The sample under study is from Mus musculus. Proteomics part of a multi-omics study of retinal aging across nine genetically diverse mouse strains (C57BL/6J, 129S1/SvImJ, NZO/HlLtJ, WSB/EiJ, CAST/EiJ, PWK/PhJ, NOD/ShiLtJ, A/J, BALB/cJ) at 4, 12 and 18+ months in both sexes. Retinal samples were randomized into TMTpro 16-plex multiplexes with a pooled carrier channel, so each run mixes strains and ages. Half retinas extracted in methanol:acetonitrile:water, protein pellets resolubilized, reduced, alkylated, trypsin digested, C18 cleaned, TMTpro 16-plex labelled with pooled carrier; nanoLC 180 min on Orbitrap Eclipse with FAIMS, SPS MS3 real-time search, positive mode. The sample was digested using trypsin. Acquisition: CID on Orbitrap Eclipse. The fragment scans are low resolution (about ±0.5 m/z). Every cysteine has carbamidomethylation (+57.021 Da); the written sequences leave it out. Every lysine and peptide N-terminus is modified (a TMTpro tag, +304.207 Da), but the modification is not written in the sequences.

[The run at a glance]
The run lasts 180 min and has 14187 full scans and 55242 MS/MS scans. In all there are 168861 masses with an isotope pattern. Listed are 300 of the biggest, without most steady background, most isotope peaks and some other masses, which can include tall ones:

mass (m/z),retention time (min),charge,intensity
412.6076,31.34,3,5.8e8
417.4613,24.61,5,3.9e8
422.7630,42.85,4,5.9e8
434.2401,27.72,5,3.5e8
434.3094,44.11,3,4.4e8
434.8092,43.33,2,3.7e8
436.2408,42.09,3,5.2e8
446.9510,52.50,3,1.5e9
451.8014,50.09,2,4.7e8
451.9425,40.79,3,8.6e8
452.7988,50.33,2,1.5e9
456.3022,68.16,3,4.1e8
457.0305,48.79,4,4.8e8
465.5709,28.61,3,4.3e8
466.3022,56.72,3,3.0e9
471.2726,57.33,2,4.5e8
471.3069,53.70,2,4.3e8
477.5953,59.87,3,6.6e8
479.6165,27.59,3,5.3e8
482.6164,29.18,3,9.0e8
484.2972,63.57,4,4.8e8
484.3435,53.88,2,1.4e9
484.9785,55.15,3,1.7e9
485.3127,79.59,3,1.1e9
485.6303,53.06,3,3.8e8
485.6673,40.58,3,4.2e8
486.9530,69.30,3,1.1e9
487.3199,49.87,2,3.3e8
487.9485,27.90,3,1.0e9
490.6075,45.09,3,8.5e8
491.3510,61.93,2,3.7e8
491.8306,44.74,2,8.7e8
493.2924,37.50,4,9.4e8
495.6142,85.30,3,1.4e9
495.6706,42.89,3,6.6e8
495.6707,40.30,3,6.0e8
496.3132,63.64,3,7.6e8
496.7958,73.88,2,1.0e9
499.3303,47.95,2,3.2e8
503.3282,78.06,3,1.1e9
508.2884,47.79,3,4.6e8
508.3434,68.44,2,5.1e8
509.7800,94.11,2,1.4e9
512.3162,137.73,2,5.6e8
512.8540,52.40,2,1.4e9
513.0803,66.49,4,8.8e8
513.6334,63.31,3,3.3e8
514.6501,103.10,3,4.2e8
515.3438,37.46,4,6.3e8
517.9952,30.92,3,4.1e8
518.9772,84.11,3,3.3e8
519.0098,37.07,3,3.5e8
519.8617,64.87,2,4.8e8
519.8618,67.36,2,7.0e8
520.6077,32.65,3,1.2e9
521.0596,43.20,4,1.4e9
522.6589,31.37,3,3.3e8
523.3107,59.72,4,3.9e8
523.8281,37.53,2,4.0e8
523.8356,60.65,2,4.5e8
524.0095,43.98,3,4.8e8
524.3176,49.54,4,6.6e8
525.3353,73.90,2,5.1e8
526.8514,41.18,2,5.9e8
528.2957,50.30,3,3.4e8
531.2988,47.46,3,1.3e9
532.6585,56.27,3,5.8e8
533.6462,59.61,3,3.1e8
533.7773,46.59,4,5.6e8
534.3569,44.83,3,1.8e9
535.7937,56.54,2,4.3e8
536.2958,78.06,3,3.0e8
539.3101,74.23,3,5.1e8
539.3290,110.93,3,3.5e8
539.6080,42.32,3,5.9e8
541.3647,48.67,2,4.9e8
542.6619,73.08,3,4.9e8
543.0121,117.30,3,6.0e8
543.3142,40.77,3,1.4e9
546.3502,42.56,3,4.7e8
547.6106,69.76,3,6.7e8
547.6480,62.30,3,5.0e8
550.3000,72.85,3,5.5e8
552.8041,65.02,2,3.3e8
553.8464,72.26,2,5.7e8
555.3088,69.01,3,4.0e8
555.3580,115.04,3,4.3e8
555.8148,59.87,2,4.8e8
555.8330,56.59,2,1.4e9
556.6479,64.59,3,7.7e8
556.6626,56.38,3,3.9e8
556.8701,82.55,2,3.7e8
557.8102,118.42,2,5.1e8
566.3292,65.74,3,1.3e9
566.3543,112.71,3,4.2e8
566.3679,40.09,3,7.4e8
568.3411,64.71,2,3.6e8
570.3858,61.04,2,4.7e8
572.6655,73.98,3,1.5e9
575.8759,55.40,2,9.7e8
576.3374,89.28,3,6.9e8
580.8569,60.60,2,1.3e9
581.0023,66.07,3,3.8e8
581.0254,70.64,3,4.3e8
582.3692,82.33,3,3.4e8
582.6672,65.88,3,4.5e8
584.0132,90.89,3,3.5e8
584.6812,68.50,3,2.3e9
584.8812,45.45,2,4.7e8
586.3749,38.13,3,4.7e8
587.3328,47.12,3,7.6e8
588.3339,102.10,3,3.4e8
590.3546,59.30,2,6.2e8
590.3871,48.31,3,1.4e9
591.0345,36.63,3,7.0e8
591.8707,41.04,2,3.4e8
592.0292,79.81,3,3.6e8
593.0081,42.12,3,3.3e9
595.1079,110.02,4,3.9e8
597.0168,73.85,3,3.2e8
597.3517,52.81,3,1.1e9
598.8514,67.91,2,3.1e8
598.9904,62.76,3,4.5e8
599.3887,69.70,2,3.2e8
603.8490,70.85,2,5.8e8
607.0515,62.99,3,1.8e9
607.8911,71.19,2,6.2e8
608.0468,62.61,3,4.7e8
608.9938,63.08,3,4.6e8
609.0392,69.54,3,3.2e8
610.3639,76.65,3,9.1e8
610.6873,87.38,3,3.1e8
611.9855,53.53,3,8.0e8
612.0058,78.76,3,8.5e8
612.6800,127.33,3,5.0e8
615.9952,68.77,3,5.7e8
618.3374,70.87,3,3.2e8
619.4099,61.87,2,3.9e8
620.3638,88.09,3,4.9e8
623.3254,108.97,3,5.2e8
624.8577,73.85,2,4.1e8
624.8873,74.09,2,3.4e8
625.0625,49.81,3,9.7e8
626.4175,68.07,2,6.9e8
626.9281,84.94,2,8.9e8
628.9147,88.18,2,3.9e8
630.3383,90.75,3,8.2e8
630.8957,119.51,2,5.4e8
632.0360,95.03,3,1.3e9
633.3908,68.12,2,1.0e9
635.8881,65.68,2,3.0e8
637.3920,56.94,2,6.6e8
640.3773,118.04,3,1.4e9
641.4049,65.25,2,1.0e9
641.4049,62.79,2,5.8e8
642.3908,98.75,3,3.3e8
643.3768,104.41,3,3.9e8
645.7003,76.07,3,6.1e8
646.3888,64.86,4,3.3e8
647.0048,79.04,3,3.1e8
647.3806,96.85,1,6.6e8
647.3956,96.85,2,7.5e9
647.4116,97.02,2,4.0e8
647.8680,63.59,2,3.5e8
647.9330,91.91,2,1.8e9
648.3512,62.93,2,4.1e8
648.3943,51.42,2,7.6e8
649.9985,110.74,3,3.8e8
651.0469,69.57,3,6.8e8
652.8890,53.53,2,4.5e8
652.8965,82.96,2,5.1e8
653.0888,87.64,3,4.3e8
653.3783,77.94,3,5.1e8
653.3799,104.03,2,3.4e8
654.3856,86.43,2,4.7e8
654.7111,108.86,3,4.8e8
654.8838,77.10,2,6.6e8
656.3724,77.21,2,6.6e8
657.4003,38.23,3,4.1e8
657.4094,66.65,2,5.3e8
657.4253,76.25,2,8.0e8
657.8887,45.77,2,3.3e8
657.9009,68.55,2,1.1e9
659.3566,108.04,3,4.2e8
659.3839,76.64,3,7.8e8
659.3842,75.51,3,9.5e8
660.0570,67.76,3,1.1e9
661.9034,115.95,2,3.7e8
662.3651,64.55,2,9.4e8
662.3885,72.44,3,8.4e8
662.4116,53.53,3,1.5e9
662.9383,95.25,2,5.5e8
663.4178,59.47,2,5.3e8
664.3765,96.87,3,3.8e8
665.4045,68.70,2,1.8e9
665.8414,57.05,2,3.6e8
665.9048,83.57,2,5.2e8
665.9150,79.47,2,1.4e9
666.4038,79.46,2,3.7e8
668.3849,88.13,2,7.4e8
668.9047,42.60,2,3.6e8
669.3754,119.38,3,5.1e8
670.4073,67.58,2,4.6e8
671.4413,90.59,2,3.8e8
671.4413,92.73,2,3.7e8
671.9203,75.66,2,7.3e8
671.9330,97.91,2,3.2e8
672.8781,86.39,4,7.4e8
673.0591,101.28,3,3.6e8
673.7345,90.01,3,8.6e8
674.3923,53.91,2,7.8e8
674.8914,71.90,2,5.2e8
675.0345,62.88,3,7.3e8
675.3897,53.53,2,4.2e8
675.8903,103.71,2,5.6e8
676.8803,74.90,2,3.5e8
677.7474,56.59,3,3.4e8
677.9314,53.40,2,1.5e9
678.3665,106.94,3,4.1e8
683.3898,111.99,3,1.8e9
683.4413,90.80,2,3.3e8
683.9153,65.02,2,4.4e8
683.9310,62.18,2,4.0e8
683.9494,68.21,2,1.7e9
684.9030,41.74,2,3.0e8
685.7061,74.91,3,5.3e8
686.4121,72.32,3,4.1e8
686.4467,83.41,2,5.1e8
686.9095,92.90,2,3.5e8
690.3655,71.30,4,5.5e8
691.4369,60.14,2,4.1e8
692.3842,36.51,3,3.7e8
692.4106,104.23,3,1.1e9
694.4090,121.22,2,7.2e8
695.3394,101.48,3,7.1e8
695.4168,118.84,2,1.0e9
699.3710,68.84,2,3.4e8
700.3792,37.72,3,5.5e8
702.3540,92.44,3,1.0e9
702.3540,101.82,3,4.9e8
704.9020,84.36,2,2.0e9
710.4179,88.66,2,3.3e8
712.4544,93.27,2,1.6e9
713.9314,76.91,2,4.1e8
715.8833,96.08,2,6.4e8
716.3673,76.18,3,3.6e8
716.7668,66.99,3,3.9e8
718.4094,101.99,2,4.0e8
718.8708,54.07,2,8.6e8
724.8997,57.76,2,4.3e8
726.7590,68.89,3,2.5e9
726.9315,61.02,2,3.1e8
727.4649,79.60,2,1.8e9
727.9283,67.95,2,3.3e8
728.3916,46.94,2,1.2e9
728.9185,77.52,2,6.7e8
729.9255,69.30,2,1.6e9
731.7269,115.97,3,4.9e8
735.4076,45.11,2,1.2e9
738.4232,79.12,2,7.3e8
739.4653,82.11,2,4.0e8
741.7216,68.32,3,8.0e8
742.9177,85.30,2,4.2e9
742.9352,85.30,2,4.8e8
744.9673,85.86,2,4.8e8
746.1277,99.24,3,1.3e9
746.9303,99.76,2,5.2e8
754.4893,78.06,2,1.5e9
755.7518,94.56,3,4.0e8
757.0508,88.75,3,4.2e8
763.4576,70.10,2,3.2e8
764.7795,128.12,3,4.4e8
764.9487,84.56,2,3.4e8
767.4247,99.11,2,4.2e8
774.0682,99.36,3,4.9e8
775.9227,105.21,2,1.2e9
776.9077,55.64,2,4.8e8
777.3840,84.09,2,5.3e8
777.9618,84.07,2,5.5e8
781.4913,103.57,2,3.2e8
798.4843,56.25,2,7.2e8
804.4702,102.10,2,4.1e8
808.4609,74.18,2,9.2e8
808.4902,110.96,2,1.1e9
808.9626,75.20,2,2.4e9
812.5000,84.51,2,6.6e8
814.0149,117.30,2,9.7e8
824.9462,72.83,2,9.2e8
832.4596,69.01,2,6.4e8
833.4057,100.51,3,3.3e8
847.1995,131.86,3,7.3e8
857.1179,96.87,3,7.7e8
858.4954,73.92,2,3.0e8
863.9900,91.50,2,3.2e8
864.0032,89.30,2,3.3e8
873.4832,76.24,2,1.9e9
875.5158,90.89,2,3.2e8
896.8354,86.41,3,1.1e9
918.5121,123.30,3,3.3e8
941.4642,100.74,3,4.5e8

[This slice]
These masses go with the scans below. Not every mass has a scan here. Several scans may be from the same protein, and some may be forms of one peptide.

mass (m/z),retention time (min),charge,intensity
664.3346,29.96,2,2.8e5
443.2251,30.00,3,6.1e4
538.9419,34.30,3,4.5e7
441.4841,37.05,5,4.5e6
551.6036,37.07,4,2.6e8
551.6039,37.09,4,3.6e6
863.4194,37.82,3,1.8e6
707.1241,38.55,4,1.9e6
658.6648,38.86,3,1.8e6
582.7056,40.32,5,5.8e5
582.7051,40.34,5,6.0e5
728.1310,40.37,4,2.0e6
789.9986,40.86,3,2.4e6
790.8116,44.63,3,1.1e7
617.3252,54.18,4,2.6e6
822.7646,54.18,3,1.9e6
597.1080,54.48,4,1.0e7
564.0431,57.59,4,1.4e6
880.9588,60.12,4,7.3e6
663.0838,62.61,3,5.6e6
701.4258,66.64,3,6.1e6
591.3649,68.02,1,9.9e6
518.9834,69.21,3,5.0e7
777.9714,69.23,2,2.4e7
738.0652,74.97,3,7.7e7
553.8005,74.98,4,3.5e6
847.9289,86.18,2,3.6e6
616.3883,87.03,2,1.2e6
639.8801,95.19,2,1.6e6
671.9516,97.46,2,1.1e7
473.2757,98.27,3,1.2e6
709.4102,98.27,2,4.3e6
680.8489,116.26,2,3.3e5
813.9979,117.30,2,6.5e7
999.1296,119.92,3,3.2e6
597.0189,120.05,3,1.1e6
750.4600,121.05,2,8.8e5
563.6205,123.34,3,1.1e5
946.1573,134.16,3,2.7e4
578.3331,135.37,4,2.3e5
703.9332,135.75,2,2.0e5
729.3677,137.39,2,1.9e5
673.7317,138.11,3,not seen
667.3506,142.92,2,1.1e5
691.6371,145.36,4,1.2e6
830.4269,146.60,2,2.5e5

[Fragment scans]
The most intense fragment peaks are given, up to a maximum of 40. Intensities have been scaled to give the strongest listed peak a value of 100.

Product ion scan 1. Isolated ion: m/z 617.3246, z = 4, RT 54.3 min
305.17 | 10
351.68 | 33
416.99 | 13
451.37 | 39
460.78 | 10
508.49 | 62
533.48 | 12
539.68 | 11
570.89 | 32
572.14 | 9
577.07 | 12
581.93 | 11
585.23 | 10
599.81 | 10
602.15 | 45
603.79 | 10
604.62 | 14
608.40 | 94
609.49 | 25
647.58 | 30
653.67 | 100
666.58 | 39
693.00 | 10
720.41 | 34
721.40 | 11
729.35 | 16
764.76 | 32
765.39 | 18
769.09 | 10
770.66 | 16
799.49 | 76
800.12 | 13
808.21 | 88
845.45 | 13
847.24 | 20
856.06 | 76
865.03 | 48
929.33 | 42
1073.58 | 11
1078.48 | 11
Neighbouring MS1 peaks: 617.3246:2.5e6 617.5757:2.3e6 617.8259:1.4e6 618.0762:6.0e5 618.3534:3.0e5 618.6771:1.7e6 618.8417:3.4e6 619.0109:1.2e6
Top candidate: APEPNNHTEYASIETGK
Assignment confidence: 99%
From: Tyrosine-protein phosphatase non-receptor type substrate 1 (Ptpns1, Q2M4I8)
Annotation:
- 451.37: y1
- 508.49: y2
- 305.17: y3^2
- 770.66: y11^2
- 729.35: b10^2
- 764.76: b11^2
- 808.21: b12^2
- 865.03: b13^2
- 929.33: b14^2
- 693.00: y10-H2O^2
- 799.49: b12-H2O^2
- 856.06: b13-H2O^2
- 720.41: b10-H2O^2 or y4-H2O

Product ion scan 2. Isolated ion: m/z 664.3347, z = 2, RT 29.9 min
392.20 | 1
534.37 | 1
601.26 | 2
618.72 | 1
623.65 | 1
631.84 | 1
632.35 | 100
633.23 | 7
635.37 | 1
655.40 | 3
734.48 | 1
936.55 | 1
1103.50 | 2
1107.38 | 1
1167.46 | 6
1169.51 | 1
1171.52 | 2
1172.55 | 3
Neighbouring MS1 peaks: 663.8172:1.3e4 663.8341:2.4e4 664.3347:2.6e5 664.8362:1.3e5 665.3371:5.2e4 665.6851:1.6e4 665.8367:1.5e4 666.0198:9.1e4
Top candidate: SAAEAQGM[Oxidation]SR
Assignment confidence: 90%
From: Complexin-3 (Cplx3, Q8R1B5)
Annotation:
- 734.48: b5
- 655.40: precursor-H2O^2

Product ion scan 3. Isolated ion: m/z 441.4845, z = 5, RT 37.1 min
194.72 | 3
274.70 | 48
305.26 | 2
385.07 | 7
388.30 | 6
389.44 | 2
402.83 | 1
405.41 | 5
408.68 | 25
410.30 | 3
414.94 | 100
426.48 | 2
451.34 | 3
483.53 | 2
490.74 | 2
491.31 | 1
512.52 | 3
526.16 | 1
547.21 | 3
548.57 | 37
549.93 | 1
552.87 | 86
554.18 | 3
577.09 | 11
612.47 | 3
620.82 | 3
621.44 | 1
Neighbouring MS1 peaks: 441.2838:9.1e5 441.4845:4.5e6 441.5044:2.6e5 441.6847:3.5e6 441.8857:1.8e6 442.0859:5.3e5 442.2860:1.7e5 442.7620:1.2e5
Top candidate: KAASGEAKPK
Assignment confidence: 98%
From: Histone H1.3 (H1-3, P43277) (or a close relative)
Annotation:
- 451.34: y1
- 548.57: y2
- 274.70: y2^2
- 512.52: b5^2
- 577.09: b6^2
- 612.47: b7^2
- 552.87: b8^3

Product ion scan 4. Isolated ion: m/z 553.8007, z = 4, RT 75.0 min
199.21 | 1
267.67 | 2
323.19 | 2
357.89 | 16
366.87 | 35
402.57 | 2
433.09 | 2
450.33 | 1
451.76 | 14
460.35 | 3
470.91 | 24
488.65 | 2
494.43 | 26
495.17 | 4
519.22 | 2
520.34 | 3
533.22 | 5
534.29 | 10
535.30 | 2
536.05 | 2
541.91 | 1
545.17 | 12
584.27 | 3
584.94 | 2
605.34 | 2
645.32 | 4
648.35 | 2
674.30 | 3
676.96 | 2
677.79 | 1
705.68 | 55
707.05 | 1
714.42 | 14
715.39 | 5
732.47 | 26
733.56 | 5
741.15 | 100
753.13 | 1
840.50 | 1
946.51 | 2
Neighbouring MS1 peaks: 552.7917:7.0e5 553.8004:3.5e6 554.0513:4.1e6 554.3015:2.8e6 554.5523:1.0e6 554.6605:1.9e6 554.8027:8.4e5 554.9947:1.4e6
Top candidate: TNVLGHLQQGGAPTPFDR
Assignment confidence: 90%
From: ATP-dependent 6-phosphofructokinase, liver type (Pfkl, P12382)
Annotation:
- 534.29: y4
- 267.67: y4^2
- 494.43: y14^3
- 520.34: b2
- 584.27: b8^2
- 648.35: b9^2
- 676.96: b10^2
- 705.68: b11^2
- 357.89: y6-H2O^2 or b4-H2O^2
- 366.87: y6^2 or b4^2
- 714.42: y6-H2O or b4-H2O
- 732.47: y6 or b4
- 741.15: b12^2 or y14^2
- 535.30: y4 13C

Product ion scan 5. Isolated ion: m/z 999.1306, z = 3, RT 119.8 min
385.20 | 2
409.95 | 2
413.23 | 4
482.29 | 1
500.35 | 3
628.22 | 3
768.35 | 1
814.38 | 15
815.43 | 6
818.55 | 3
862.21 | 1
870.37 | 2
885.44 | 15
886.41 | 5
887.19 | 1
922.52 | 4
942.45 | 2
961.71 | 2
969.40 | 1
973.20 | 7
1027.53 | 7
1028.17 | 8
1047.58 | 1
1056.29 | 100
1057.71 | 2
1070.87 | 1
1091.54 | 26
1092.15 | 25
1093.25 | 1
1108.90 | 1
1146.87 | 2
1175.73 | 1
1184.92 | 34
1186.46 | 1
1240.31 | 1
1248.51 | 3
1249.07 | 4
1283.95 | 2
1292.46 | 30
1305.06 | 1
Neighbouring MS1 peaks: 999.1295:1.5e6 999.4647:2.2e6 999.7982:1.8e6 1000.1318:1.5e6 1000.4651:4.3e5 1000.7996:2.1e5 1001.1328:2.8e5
Top candidate: unknown

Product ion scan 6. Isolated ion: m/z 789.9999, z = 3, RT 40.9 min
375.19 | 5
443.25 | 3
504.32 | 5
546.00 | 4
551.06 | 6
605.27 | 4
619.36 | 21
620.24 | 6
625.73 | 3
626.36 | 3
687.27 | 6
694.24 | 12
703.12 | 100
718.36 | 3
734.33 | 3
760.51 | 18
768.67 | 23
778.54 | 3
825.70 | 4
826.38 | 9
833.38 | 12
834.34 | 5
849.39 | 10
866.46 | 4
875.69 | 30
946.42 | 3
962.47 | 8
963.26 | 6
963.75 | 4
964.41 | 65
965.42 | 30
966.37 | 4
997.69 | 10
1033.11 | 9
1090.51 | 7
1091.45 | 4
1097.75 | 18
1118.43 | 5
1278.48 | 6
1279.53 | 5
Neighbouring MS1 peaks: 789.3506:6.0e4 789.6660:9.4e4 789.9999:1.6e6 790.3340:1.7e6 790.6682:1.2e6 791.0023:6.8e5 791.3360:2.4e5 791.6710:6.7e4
Top candidate: GDQEDDPGCQEDVDEAER
Assignment confidence: 99%
From: Sodium/potassium/calcium exchanger 1 (Slc24a1, Q91WD8)
Annotation:
- 375.19: y3
- 504.32: y4
- 619.36: y5
- 718.36: y6
- 833.38: y7
- 962.47: y8
- 1090.51: y9
- 546.00: y9^2
- 625.73: y10^2
- 703.12: y12^2
- 760.51: y13^2
- 605.27: b3
- 734.33: b4
- 849.39: b5
- 964.41: b6
- 1118.43: b8
- 1278.48: b9
- 768.67: b11^2
- 875.69: b13^2
- 997.69: b15^2
- 1033.11: b16^2
- 1097.75: b17^2
- 866.46: b13-H2O^2
- 694.24: y12-NH3^2 or y12-H2O^2
- 620.24: y5 13C
- 834.34: y7 13C
- 965.42: b6 13C
- 1091.45: y9 13C
- 1279.53: b9 13C

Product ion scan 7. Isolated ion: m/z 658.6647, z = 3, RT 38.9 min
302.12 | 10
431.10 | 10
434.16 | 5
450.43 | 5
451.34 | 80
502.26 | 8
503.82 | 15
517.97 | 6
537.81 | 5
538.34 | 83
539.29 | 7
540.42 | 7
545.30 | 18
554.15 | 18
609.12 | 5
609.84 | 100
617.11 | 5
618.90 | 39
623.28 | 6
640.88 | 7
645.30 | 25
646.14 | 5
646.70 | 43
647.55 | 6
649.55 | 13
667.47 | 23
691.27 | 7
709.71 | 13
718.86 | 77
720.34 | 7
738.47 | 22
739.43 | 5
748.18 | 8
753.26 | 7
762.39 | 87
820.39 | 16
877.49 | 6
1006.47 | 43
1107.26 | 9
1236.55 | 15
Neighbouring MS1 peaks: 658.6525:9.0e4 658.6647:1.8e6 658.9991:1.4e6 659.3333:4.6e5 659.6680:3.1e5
Top candidate: EEQEGETEAESK
Assignment confidence: 99%
From: Sodium/potassium/calcium exchanger 1 (Slc24a1, Q91WD8)
Annotation:
- 451.34: y1
- 538.34: y2
- 667.47: y3
- 738.47: y4
- 691.27: b3
- 820.39: b4
- 877.49: b5
- 1006.47: b6
- 503.82: b6^2
- 554.15: b7^2
- 1236.55: b8
- 618.90: b8^2
- 718.86: b10^2
- 762.39: b11^2
- 720.34: y4-H2O
- 609.84: b8-H2O^2
- 645.30: b9-H2O^2
- 709.71: b10-H2O^2
- 753.26: b11-H2O^2
- 545.30: b2-H2O or b7-H2O^2
- 539.29: y2 13C
- 739.43: y4 13C

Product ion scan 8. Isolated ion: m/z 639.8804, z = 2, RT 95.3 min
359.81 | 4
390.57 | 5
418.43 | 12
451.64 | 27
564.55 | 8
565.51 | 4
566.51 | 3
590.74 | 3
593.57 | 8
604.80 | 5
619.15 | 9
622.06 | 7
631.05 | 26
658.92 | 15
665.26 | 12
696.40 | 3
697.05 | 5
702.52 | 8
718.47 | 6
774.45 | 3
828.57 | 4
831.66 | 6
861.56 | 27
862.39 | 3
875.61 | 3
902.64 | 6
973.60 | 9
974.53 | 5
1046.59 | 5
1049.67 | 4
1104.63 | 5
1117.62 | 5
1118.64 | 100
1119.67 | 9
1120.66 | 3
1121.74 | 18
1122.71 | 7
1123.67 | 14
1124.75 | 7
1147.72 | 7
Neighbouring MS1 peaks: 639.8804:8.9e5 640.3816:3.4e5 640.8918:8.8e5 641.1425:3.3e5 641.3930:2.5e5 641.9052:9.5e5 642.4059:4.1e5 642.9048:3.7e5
Top candidate: LSNVLAAMR
Assignment confidence: 99%
From: Large ribosomal subunit protein eL36 (Rpl36, P47964)
Annotation:
- 774.45: y7
- 861.56: y8
- 418.43: b1
- 619.15: b3
- 718.47: b4
- 831.66: b5
- 902.64: b6
- 973.60: b7
- 1104.63: b8
- 390.57: a1
- 631.05: precursor-H2O^2
- 862.39: y8 13C
- 974.53: b7 13C

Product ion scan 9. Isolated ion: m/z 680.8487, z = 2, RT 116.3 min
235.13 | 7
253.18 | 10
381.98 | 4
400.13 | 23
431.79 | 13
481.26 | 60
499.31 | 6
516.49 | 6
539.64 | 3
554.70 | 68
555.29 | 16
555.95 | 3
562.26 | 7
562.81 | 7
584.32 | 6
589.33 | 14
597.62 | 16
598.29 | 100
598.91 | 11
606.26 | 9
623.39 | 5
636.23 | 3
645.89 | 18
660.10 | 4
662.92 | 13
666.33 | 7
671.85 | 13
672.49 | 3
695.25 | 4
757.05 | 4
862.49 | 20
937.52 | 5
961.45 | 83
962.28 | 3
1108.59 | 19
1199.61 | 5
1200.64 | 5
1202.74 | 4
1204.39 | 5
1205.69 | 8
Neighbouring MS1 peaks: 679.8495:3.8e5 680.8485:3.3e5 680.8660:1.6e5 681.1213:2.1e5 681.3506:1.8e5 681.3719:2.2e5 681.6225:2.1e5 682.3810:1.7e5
Top candidate: SCNPVVFSF
Assignment confidence: 99%
From: DmX-like protein 2 (Dmxl2, Q8BPN8)
Annotation:
- 253.18: y2
- 400.13: y3
- 499.31: y4
- 598.29: y5
- 695.25: y6
- 666.33: b3
- 862.49: b5
- 961.45: b6
- 1108.59: b7
- 235.13: y2-H2O
- 481.26: y4-H2O
- 671.85: precursor-H2O^2
- 962.28: b6 13C

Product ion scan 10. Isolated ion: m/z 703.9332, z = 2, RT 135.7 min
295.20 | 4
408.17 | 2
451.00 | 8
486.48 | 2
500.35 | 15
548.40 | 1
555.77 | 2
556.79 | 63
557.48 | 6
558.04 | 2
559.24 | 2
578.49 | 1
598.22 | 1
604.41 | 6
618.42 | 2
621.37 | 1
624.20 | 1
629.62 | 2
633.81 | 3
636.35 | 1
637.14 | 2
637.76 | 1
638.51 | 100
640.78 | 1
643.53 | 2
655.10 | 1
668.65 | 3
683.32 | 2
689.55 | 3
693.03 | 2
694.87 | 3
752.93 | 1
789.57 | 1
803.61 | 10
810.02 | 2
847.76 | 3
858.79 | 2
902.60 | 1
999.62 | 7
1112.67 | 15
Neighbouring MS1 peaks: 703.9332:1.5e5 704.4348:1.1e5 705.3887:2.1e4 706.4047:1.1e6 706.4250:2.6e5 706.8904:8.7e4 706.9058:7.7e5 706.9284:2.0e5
Top candidate: TVIANPVLYL
Assignment confidence: 90%
From: DmX-like protein 2 (Dmxl2, Q8BPN8)
Annotation:
- 295.20: y2
- 604.41: y5
- 618.42: b3
- 689.55: b4
- 803.61: b5
- 999.62: b7
- 1112.67: b8
- 694.87: precursor-H2O^2

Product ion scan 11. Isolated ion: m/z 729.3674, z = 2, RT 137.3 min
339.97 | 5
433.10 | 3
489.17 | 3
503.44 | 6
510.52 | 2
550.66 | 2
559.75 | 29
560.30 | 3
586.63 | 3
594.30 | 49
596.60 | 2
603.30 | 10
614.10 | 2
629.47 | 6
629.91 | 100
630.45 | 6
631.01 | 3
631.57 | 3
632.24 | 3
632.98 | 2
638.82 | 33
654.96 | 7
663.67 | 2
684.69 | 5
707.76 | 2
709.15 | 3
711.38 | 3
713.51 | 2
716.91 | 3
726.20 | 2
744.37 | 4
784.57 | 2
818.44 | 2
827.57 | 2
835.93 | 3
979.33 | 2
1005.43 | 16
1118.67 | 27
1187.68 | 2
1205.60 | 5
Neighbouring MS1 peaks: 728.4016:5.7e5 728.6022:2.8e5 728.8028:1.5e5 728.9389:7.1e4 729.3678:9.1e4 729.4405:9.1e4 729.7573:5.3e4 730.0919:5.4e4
Top candidate: QYFDFLSAY
Assignment confidence: 85%
From: Ornithine aminotransferase, mitochondrial (Oat, P29758)
Annotation:
- 339.97: y3
- 433.10: b1
- 1005.43: b5
- 1118.67: b6
- 1205.60: b7
- 726.20: b3-NH3

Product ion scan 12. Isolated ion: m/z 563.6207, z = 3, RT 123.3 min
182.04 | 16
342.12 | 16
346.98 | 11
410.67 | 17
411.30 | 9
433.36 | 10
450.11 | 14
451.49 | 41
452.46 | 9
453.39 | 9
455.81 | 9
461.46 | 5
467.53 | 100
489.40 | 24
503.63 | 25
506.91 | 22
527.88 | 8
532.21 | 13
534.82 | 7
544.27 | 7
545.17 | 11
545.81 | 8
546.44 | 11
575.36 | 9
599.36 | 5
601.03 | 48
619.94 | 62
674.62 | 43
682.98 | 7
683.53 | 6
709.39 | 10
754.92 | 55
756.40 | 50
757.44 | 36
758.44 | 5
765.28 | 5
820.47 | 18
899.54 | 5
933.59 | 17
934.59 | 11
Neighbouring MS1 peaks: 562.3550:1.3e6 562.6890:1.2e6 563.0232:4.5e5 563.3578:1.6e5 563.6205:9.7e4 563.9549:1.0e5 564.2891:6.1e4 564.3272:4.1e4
Top candidate: QVCQLPGLFCY
Assignment confidence: 99%
From: Mitochondrial carrier homolog 2 (Mtch2, Q791V5)
Annotation:
- 182.04: y1
- 342.12: y2
- 756.40: y6
- 433.36: b1
- 346.98: b3^2
- 820.47: b4
- 933.59: b5
- 467.53: b5^2
- 544.27: b7^2
- 601.03: b8^2
- 674.62: b9^2
- 506.91: b6-H2O^2
- 934.59: b5 13C

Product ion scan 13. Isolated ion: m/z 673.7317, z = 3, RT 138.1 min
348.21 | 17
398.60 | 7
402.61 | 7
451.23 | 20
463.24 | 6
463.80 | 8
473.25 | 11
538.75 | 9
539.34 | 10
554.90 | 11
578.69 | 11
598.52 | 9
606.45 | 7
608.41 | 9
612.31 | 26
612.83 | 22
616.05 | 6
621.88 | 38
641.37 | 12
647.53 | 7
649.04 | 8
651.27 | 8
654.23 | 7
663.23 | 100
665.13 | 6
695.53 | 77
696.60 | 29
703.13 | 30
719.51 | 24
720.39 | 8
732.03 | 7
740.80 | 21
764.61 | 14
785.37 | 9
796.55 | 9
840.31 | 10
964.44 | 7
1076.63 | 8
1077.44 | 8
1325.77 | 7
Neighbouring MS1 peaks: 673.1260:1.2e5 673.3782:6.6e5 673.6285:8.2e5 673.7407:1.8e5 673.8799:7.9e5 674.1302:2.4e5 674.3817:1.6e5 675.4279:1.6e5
Top candidate: EATLPFLFTPFK
Assignment confidence: 99%
From: GPI ethanolamine phosphate transferase 1 (Pign, Q9R1S3)
Annotation:
- 598.52: y2
- 695.53: y3
- 348.21: y3^2
- 796.55: y4
- 651.27: y8^2
- 606.45: b3
- 719.51: b4
- 1076.63: b7
- 538.75: b7^2
- 612.31: b8^2
- 663.23: b9^2
- 473.25: b6-H2O^2
- 654.23: b9-H2O^2
- 785.37: b11^2 or y11-NH3^2
- 696.60: y3 13C
- 720.39: b4 13C

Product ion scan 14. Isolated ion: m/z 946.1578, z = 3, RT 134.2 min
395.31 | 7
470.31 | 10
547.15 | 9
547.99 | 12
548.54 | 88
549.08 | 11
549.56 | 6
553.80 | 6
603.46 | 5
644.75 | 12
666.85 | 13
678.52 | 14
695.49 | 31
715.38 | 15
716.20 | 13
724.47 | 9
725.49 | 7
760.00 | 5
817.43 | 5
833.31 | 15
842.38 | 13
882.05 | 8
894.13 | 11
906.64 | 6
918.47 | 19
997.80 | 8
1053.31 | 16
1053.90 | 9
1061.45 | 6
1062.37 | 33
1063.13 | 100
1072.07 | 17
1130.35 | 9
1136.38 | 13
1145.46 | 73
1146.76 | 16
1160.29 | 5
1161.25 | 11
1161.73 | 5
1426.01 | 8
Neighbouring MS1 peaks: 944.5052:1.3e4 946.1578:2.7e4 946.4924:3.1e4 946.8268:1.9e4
Top candidate: GAAVDEDVVTSVADEMTFFPK
Assignment confidence: 90%
From: Torsin-1B (Tor1b, Q9ER41)
Annotation:
- 548.54: y2
- 695.49: y3
- 842.38: y4
- 603.46: b4
- 1061.45: b8
- 724.47: b12^2
- 760.00: b13^2
- 817.43: b14^2
- 882.05: b15^2
- 997.80: b17^2
- 1145.46: b19^2
- 678.52: y3-NH3
- 715.38: b12-H2O^2
- 1062.37: b18-H2O^2

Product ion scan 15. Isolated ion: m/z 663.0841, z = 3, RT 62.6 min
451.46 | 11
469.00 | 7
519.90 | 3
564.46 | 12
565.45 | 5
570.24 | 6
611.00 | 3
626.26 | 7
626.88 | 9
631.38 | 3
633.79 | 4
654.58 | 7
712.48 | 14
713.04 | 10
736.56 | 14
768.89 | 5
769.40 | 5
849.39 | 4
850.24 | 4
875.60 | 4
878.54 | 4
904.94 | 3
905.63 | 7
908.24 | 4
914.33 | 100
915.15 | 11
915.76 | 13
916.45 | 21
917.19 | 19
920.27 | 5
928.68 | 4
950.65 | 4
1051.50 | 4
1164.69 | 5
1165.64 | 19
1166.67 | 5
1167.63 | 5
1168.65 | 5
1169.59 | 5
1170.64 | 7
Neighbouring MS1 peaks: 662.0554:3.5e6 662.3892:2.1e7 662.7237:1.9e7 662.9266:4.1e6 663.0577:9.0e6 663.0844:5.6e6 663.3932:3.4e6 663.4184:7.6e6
Top candidate: KAQTTLGDLK
Assignment confidence: 99%
From: Complexin-3 (Cplx3, Q8R1B5)
Annotation:
- 451.46: y1
- 564.46: y2
- 736.56: y4
- 950.65: y6
- 469.00: b3^2
- 626.88: b6^2
- 712.48: b8^2
- 565.45: y2 13C

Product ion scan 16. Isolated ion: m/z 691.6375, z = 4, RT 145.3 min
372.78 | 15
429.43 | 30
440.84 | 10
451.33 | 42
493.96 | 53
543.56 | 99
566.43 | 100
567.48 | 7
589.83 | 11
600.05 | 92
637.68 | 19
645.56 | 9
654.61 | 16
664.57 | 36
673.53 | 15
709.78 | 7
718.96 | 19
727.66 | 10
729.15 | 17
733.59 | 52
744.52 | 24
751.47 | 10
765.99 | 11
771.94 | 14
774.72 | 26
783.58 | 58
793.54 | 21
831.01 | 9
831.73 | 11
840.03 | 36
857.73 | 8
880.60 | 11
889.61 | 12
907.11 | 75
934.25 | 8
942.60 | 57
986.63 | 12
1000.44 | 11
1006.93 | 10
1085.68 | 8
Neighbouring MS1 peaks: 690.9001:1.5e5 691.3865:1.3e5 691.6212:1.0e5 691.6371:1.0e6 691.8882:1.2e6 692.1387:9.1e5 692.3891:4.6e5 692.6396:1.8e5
Top candidate: IAIAALEVLEEENLAENADK
Assignment confidence: 99%
From: Ornithine aminotransferase, mitochondrial (Oat, P29758)
Annotation:
- 451.33: y1
- 566.43: y2
- 751.47: y4
- 880.60: y5
- 440.84: y5^2
- 589.83: y8^2
- 654.61: y9^2
- 718.96: y10^2
- 783.58: y11^2
- 840.03: y12^2
- 889.61: y13^2
- 673.53: b4
- 744.52: b5
- 372.78: b5^2
- 857.73: b6
- 986.63: b7
- 493.96: b7^2
- 1085.68: b8
- 543.56: b8^2
- 600.05: b9^2
- 664.57: b10^2
- 729.15: b11^2
- 793.54: b12^2
- 907.11: b14^2
- 942.60: b15^2
- 709.78: y10-H2O^2
- 831.01: y12-H2O^2
- 567.48: y2 13C

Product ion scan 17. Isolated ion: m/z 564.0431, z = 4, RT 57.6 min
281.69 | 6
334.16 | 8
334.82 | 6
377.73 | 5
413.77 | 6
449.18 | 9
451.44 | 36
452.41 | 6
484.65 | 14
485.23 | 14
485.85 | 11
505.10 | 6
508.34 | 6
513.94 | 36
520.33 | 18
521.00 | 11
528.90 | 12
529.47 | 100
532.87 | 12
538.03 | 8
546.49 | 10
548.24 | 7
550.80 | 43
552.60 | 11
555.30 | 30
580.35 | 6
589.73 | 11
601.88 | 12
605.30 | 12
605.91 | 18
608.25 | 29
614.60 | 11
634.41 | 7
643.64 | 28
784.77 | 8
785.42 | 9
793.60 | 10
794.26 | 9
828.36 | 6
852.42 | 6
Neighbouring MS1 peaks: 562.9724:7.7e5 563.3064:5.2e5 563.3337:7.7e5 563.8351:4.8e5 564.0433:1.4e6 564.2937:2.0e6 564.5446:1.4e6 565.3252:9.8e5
Top candidate: GTSFEAAATSGGSASSEK
Assignment confidence: 99%
From: Electron transfer flavoprotein subunit alpha, mitochondrial (Etfa, Q99LC5)
Annotation:
- 451.44: y1
- 580.35: y2
- 377.73: y4^2
- 513.94: y8^2
- 608.25: y10^2
- 643.64: y11^2
- 852.42: y15^2
- 614.60: b10^2
- 794.26: b15^2
- 548.24: y9-H2O^2
- 605.30: b10-H2O^2
- 828.36: b16-H2O^2
- 334.16: a1 or y3^2
- 485.23: y7^2 or b7^2
- 452.41: y1 13C

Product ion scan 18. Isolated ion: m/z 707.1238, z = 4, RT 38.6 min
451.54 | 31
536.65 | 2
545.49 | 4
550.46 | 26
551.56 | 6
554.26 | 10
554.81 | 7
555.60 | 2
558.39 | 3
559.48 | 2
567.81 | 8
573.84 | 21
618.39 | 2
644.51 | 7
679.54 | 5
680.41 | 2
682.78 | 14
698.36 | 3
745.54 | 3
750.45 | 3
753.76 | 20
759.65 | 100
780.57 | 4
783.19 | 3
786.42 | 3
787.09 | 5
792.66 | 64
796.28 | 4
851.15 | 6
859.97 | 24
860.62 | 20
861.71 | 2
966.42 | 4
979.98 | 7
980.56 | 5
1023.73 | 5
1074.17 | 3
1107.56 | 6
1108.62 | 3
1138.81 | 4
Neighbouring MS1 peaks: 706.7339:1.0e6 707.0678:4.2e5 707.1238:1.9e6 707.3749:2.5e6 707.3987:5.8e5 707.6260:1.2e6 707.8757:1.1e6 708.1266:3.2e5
Top candidate: DKHEGQGETQPDDTEVK
Assignment confidence: 99%
From: Sodium/potassium/calcium exchanger 1 (Slc24a1, Q91WD8)
Annotation:
- 451.54: y1
- 550.46: y2
- 679.54: y3
- 780.57: y4
- 1107.56: y7
- 554.26: y7^2
- 618.39: y8^2
- 745.54: b8^2
- 859.97: b10^2
- 573.84: b10^3
- 1023.73: b13^2
- 682.78: b13^3
- 1074.17: b14^2
- 1138.81: b15^2
- 759.65: b15^3
- 792.66: b16^3
- 567.81: b10-H2O^3
- 551.56: y2 13C
- 680.41: y3 13C
- 1108.62: y7 13C

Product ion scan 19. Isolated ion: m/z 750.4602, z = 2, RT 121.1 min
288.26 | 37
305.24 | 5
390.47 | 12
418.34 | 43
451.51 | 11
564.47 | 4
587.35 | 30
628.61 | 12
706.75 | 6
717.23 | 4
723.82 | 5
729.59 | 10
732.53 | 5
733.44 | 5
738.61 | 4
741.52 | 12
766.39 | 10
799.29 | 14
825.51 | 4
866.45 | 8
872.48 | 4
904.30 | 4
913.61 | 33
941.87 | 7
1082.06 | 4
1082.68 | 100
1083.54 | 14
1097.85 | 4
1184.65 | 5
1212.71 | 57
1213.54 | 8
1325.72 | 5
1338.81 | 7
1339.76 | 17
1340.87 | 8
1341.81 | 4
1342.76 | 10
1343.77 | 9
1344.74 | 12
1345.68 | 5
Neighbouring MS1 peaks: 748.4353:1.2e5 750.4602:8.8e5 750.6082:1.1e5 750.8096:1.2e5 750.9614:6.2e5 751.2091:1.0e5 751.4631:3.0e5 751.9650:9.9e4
Top candidate: LPLIGDAIDLR
Assignment confidence: 99%
From: Protein piccolo (Pclo, Q9QYX7)
Annotation:
- 288.26: y2
- 587.35: y5
- 872.48: y8
- 1082.68: y10
- 418.34: b1
- 628.61: b3
- 913.61: b6
- 1097.85: b8
- 1212.71: b9
- 1325.72: b10
- 390.47: a1
- 1083.54: y10 13C
- 1213.54: b9 13C

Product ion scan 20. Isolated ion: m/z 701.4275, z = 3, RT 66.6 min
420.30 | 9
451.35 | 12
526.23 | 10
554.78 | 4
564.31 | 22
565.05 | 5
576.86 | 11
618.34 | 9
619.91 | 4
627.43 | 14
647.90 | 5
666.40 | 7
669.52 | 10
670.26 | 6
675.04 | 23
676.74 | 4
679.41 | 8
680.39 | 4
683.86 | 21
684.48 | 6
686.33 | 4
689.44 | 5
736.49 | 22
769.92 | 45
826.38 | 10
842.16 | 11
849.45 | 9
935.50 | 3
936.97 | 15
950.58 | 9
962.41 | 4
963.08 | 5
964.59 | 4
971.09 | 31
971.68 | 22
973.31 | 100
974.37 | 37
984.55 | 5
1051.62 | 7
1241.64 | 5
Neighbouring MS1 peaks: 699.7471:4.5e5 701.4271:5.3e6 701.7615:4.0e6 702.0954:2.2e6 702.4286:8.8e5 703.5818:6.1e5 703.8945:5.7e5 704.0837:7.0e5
Compared with scan 15, the neutral mass is about 115.03 Da heavier. Shared peaks include scan 15's y1, y2, y4 and y6. Shifted by that mass, divided by the ion's charge: that scan's b8^2 to 769.92 (b9^2 here).
Top candidate: DKAQTTLGDLK
Assignment confidence: 99%
From: Complexin-3 (Cplx3, Q8R1B5)
Annotation:
- 451.35: y1
- 564.31: y2
- 679.41: y3
- 736.49: y4
- 849.45: y5
- 950.58: y6
- 842.16: y10^2
- 420.30: b1
- 576.86: b5^2
- 627.43: b6^2
- 683.86: b7^2
- 769.92: b9^2
- 826.38: b10^2
- 618.34: b6-H2O^2
- 675.04: b7-H2O^2
- 526.23: y7^2 or b4^2
- 680.39: y3 13C

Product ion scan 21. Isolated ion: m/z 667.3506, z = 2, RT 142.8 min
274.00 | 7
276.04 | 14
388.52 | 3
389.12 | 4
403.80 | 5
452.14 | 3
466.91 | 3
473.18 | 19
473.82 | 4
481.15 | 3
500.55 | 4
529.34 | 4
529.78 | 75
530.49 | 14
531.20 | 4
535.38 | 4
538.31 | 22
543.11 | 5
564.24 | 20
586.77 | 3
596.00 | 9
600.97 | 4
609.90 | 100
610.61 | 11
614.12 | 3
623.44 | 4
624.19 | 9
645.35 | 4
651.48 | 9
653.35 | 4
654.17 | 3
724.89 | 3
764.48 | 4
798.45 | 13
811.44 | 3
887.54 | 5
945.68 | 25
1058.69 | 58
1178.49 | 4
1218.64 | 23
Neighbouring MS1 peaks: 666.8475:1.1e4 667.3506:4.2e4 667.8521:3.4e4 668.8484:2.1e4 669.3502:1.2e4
Top candidate: FAQFFLCP
Assignment confidence: 99%
From: Insulin-degrading enzyme (Ide, Q9JHR7)
Annotation:
- 276.04: y2
- 389.12: y3
- 811.44: y6
- 452.14: b1
- 651.48: b3
- 798.45: b4
- 945.68: b5
- 1058.69: b6
- 1218.64: b7
- 623.44: a3

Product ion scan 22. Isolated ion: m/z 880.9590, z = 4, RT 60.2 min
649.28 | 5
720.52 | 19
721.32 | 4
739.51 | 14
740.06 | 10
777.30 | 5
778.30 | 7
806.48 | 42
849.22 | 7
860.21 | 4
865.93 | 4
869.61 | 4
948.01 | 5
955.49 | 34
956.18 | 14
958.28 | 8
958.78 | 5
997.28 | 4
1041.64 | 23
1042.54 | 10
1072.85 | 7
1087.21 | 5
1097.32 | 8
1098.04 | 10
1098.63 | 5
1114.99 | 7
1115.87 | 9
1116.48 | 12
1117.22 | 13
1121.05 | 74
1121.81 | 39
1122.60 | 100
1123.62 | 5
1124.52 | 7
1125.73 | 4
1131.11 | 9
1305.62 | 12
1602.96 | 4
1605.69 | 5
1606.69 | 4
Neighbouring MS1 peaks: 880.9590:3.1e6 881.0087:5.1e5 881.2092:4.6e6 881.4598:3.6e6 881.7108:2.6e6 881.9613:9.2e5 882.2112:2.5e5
Top candidate: NLTGSLGGGEDKGDGDKSAAEAQGMSR
Assignment confidence: 90%
From: Complexin-3 (Cplx3, Q8R1B5)
Annotation:
- 649.28: y6
- 778.30: y7
- 849.22: y8
- 720.52: y11^2
- 806.48: y13^2
- 739.51: y16^3
- 997.28: y25^3
- 777.30: b5
- 1305.62: b11
- 869.61: b12^2
- 955.49: b14^2
- 1041.64: b16^2
- 958.28: b21^3
- 1116.48: b26^3

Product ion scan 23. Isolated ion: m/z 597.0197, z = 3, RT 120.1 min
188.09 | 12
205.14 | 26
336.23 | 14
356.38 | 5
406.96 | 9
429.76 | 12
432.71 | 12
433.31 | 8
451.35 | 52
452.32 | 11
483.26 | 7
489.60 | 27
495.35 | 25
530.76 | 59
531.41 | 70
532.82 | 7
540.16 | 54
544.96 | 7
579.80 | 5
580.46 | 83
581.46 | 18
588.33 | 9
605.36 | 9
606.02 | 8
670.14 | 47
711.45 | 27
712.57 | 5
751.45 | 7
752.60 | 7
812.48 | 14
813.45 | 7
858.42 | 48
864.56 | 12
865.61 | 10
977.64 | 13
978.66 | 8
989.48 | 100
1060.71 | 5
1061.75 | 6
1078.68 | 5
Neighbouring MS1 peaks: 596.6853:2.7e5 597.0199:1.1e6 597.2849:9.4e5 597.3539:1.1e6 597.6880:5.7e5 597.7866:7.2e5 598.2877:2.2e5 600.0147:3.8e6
Top candidate: VEAFLITMEK
Assignment confidence: 99%
From: Insulin-degrading enzyme (Ide, Q9JHR7)
Annotation:
- 451.35: y1
- 580.46: y2
- 711.45: y3
- 356.38: y3^2
- 812.48: y4
- 406.96: y4^2
- 751.45: b4
- 864.56: b5
- 432.71: b5^2
- 977.64: b6
- 489.60: b6^2
- 1078.68: b7
- 540.16: b7^2
- 605.36: b8^2
- 670.14: b9^2
- 1060.71: b7-H2O
- 530.76: b7-H2O^2
- 452.32: y1 13C
- 581.46: y2 13C
- 712.57: y3 13C
- 813.45: y4 13C
- 978.66: b6 13C

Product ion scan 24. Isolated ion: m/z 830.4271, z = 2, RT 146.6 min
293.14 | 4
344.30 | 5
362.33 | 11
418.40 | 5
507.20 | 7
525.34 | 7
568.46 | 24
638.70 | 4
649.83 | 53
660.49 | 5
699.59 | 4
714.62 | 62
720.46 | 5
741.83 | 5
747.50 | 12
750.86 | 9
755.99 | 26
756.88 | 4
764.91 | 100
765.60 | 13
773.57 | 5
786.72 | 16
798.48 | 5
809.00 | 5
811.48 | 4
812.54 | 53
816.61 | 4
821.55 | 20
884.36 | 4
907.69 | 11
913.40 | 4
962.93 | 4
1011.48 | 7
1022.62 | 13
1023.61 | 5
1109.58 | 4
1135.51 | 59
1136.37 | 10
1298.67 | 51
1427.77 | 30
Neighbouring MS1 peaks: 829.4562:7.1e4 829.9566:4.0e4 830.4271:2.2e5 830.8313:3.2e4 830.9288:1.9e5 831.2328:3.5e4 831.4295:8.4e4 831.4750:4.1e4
Top candidate: LDTLCDLYETL
Assignment confidence: 99%
From: Eukaryotic initiation factor 4A-II (Eif4a2, P10630) (or a close relative)
Annotation:
- 362.33: y3
- 525.34: y4
- 913.40: y7
- 418.40: b1
- 747.50: b4
- 907.69: b5
- 1022.62: b6
- 1135.51: b7
- 1298.67: b8
- 1427.77: b9
- 344.30: y3-H2O
- 1109.58: y9-H2O
- 821.55: precursor-H2O^2
- 1023.61: b6 13C
- 1136.37: b7 13C

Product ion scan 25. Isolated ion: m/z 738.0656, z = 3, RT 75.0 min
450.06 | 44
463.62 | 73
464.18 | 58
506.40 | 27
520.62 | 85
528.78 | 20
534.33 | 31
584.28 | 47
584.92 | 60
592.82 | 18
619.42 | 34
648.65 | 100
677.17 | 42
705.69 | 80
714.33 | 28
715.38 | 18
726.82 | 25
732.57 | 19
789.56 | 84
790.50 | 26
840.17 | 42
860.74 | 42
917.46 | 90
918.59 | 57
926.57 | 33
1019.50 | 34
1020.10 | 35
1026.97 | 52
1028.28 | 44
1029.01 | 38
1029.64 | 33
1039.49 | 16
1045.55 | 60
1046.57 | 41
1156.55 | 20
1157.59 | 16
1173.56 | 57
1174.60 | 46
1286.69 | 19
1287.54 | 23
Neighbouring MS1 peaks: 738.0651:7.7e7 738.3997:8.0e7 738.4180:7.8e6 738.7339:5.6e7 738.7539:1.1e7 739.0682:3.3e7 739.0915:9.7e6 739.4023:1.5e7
Same neutral mass as scan 4, in a different charge state and at about the same time. The peaks in common include that scan's b9^2, b10^2, b11^2 and y4.
Top candidate: TNVLGHLQQGGAPTPFDR
Assignment confidence: 99%
From: ATP-dependent 6-phosphofructokinase, liver type (Pfkl, P12382)
Annotation:
- 534.33: y4
- 917.46: y9
- 1045.55: y10
- 1173.56: y11
- 1286.69: y12
- 619.42: b3
- 926.57: b6
- 520.62: b7^2
- 648.65: b9^2
- 677.17: b10^2
- 705.69: b11^2
- 840.17: b14^2
- 1019.50: b17^2
- 714.33: y6-H2O
- 1156.55: y11-NH3
- 789.56: b5 or b13^2
- 918.59: y9 13C
- 1046.57: y10 13C
- 1157.59: y11-NH3 13C
- 1174.60: y11 13C

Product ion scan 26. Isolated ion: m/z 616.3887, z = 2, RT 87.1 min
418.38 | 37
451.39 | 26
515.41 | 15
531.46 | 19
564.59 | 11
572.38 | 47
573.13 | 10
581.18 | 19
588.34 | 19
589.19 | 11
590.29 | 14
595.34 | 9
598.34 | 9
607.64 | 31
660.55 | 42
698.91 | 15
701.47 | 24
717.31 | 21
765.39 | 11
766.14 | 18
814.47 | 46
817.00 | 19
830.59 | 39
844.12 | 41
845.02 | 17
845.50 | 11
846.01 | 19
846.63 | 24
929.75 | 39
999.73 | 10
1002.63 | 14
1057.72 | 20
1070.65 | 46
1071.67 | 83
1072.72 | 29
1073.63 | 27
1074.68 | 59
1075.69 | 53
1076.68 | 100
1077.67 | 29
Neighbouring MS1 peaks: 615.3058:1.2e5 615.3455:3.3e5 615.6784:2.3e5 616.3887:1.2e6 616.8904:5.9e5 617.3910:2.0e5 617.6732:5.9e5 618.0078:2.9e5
Top candidate: LLEGIVQR
Assignment confidence: 99%
From: Tripartite motif-containing protein 67 (Trim67, Q505D9)
Annotation:
- 515.41: y4
- 572.38: y5
- 701.47: y6
- 814.47: y7
- 418.38: b1
- 531.46: b2
- 660.55: b3
- 830.59: b5
- 929.75: b6
- 1057.72: b7
- 607.64: precursor-H2O^2

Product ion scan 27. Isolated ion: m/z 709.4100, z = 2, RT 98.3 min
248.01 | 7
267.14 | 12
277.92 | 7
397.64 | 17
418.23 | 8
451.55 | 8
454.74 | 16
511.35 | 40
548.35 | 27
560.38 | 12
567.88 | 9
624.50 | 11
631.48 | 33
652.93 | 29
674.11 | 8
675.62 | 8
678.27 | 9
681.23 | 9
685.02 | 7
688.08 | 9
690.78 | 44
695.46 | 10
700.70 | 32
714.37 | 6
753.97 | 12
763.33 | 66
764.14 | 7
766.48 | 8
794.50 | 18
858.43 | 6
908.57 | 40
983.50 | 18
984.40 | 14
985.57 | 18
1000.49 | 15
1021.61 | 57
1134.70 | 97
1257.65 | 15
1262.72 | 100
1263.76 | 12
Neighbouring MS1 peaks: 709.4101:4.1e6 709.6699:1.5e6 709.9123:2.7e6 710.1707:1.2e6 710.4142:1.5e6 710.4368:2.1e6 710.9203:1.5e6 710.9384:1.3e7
Top candidate: LAAAYNLLQH
Assignment confidence: 99%
From: ATP-dependent 6-phosphofructokinase, liver type (Pfkl, P12382)
Annotation:
- 624.50: y5
- 858.43: y7
- 1000.49: y9
- 418.23: b1
- 560.38: b3
- 631.48: b4
- 794.50: b5
- 908.57: b6
- 1021.61: b7
- 1134.70: b8
- 1262.72: b9
- 267.14: y2-NH3
- 983.50: y9-NH3
- 766.48: a5
- 700.70: precursor-H2O^2
- 984.40: y9-NH3 13C
- 1263.76: b9 13C

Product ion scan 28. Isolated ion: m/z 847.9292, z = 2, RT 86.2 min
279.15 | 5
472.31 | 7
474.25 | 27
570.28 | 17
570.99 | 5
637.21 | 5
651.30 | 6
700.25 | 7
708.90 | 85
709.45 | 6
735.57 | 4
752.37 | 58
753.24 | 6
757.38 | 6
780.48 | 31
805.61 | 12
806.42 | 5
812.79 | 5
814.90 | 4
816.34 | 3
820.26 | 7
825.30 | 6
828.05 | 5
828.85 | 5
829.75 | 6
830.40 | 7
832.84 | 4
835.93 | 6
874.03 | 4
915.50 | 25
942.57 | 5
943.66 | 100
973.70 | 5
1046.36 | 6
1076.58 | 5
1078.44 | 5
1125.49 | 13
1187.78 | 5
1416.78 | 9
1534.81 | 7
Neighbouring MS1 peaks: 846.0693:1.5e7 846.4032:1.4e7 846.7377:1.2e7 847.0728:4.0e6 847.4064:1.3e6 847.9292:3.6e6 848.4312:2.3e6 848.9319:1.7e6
Top candidate: AGHPLYPFNDPY
Assignment confidence: 99%
From: Aldo-keto reductase family 1 member A1 (Akr1a1, Q9JII6)
Annotation:
- 279.15: y2
- 752.37: y6
- 915.50: y7
- 1125.49: y9
- 570.28: b3
- 780.48: b5
- 943.66: b6
- 1187.78: b8
- 1416.78: b10
- 708.90: b10^2
- 637.21: y5-H2O
- 753.24: y6 13C

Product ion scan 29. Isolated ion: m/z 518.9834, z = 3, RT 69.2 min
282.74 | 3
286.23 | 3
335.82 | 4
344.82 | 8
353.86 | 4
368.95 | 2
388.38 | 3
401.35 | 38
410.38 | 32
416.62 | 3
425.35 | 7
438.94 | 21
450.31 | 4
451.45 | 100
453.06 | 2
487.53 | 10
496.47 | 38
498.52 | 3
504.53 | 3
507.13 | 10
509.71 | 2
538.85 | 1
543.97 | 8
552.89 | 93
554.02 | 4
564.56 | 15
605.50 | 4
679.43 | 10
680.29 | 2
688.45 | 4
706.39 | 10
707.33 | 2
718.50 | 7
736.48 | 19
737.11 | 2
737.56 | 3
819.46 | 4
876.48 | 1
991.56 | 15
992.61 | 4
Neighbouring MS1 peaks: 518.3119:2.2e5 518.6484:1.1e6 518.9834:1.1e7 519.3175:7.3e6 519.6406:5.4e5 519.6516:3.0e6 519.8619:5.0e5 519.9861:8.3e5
Compared with scan 15, this peptide measures about 432.30 Da lighter. The peaks in common include that scan's y1, y2 and y4. Moved by the same mass, divided by the ion's charge: that scan's b6^2 to 410.38 (b5^2 here), b8^2 to 496.47 (b7^2 here).
Top candidate: AQTTLGDLK
Assignment confidence: 99%
From: Complexin-3 (Cplx3, Q8R1B5)
Annotation:
- 451.45: y1
- 564.56: y2
- 282.74: y2^2
- 679.43: y3
- 736.48: y4
- 368.95: y4^2
- 425.35: y5^2
- 605.50: b3
- 706.39: b4
- 353.86: b4^2
- 819.46: b5
- 410.38: b5^2
- 876.48: b6
- 438.94: b6^2
- 991.56: b7
- 496.47: b7^2
- 552.89: b8^2
- 718.50: y4-H2O
- 688.45: b4-H2O
- 344.82: b4-H2O^2
- 401.35: b5-H2O^2
- 487.53: b7-H2O^2
- 543.97: b8-H2O^2
- 680.29: y3 13C
- 707.33: b4 13C
- 992.61: b7 13C

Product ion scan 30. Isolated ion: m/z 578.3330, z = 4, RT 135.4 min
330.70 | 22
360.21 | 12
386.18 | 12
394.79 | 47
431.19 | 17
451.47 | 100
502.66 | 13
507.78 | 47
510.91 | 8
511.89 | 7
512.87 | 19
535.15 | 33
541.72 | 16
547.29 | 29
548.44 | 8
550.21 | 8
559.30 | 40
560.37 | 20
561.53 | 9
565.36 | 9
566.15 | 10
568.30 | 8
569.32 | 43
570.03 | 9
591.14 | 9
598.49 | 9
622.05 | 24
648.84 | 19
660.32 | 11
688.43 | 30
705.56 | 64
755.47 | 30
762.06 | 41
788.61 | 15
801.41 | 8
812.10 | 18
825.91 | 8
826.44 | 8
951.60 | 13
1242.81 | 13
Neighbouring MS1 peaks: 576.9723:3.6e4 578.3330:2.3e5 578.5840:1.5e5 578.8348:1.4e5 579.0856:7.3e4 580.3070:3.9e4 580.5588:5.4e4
Top candidate: GANIQLLDLPGIIEGAAQGR
Assignment confidence: 99%
From: Developmentally-regulated GTP-binding protein 2 (Drg2, Q9QXB9)
Annotation:
- 360.21: y3
- 431.19: y4
- 559.30: y6
- 688.43: y7
- 801.41: y8
- 535.15: y11^2
- 648.84: y13^2
- 705.56: y14^2
- 762.06: y15^2
- 826.44: y16^2
- 547.29: b3
- 660.32: b4
- 788.61: b5
- 394.79: b5^2
- 451.47: b6^2
- 1242.81: b9
- 622.05: b9^2
- 755.47: b12^2
- 812.10: b13^2
- 548.44: b3 13C

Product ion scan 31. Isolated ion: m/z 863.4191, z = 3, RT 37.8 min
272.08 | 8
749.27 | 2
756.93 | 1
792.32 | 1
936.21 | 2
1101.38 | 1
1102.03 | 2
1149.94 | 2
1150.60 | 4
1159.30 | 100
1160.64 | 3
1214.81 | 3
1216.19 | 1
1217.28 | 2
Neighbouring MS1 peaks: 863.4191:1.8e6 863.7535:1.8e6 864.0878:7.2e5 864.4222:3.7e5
Top candidate: EEADN[Deamidated]SKEAEGTTTEDPR
Assignment confidence: 85%
From: Protein MGARP (Mgarp, Q8VI64)
Annotation:
- 272.08: y2
- 749.27: b4
- 936.21: b12^2
- 1159.30: b16^2

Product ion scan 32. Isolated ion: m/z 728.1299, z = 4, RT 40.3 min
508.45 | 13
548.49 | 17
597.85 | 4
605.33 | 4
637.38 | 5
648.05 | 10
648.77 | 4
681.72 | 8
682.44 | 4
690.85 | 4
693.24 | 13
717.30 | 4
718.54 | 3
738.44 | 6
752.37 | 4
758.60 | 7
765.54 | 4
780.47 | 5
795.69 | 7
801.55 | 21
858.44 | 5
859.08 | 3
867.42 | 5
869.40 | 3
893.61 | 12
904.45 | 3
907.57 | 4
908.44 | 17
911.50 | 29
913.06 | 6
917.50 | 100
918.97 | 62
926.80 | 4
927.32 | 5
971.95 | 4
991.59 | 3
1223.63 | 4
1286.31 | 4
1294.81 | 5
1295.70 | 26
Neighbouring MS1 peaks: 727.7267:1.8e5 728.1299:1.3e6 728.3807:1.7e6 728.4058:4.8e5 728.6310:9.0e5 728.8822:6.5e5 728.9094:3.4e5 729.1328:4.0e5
Top candidate: RGEMTGEEGEKETETEGK
Assignment confidence: 90%
From: Sodium/potassium/calcium exchanger 1 (Slc24a1, Q91WD8)
Annotation:
- 508.45: y2
- 637.38: y3
- 738.44: y4
- 867.42: y5
- 765.54: y8^2
- 858.44: y10^2
- 597.85: b8^2
- 690.85: b10^2
- 648.05: b12^3
- 801.55: b16^3
- 908.44: a6

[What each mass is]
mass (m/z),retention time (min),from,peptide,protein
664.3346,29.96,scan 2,SAAEAQGM[Oxidation]SR,Cplx3
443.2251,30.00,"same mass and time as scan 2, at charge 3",SAAEAQGM[Oxidation]SR,Cplx3
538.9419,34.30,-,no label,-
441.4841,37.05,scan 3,KAASGEAKPK,H1-3 (or a close relative)
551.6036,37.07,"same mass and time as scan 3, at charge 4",KAASGEAKPK,H1-3 (or a close relative)
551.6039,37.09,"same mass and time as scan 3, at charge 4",KAASGEAKPK,H1-3 (or a close relative)
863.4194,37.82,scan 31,EEADN[Deamidated]SKEAEGTTTEDPR,Mgarp
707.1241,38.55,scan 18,DKHEGQGETQPDDTEVK,Slc24a1
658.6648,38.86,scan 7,EEQEGETEAESK,Slc24a1
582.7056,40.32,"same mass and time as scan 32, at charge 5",RGEMTGEEGEKETETEGK,Slc24a1
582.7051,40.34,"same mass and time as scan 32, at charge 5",RGEMTGEEGEKETETEGK,Slc24a1
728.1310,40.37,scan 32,RGEMTGEEGEKETETEGK,Slc24a1
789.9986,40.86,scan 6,GDQEDDPGCQEDVDEAER,Slc24a1
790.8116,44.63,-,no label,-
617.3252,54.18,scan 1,APEPNNHTEYASIETGK,Ptpns1
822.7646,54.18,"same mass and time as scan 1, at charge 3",APEPNNHTEYASIETGK,Ptpns1
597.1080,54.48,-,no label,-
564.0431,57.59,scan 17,GTSFEAAATSGGSASSEK,Etfa
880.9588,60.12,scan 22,NLTGSLGGGEDKGDGDKSAAEAQGMSR,Cplx3
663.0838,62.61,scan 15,KAQTTLGDLK,Cplx3
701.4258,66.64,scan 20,DKAQTTLGDLK,Cplx3
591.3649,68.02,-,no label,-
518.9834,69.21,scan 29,AQTTLGDLK,Cplx3
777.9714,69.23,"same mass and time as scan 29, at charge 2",AQTTLGDLK,Cplx3
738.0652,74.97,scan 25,TNVLGHLQQGGAPTPFDR,Pfkl
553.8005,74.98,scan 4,TNVLGHLQQGGAPTPFDR,Pfkl
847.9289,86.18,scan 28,AGHPLYPFNDPY,Akr1a1
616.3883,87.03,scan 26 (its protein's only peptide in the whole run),LLEGIVQR,Trim67 (rests on one peptide)
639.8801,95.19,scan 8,LSNVLAAMR,Rpl36
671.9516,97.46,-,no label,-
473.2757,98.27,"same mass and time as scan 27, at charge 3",LAAAYNLLQH,Pfkl
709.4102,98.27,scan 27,LAAAYNLLQH,Pfkl
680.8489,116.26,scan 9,SCNPVVFSF,Dmxl2
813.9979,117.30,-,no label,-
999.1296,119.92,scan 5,no label,-
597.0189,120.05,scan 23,VEAFLITMEK,Ide
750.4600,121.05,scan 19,LPLIGDAIDLR,Pclo
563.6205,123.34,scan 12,QVCQLPGLFCY,Mtch2
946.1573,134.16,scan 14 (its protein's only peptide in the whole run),GAAVDEDVVTSVADEMTFFPK,Tor1b (rests on one peptide)
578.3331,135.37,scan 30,GANIQLLDLPGIIEGAAQGR,Drg2
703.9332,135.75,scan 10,TVIANPVLYL,Dmxl2
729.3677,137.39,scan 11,QYFDFLSAY,Oat
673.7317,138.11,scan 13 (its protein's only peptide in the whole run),EATLPFLFTPFK,Pign (rests on one peptide)
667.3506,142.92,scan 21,FAQFFLCP,Ide
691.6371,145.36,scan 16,IAIAALEVLEEENLAENADK,Oat
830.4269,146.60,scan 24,LDTLCDLYETL,Eif4a2 (or a close relative)

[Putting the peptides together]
- Scans 2, 15, 20, 22 and 29: 5 peptides of Complexin-3 (Cplx3, Q8R1B5). These scans cover residues 15-41 and 139-149 of its 158 residues.
- Scans 4, 25 and 27: 2 peptides of ATP-dependent 6-phosphofructokinase, liver type (Pfkl, P12382). These scans cover residues 99-108 and 655-672 of its 780 residues.
- Scans 6, 7, 18 and 32: 4 peptides of Sodium/potassium/calcium exchanger 1 (Slc24a1, Q91WD8). These scans cover residues 701-736, 825-836 and 850-866 of its 1130 residues.
- Scans 9 and 10: 2 peptides of DmX-like protein 2 (Dmxl2, Q8BPN8). These scans cover residues 1831-1839 and 2212-2221 of its 3032 residues.
- Scans 11 and 16: 2 peptides of Ornithine aminotransferase, mitochondrial (Oat, P29758). These scans cover residues 77-85 and 332-351 of its 439 residues.
- Scans 21 and 23: 2 peptides of Insulin-degrading enzyme (Ide, Q9JHR7). These scans cover residues 165-172 and 863-872 of its 1019 residues.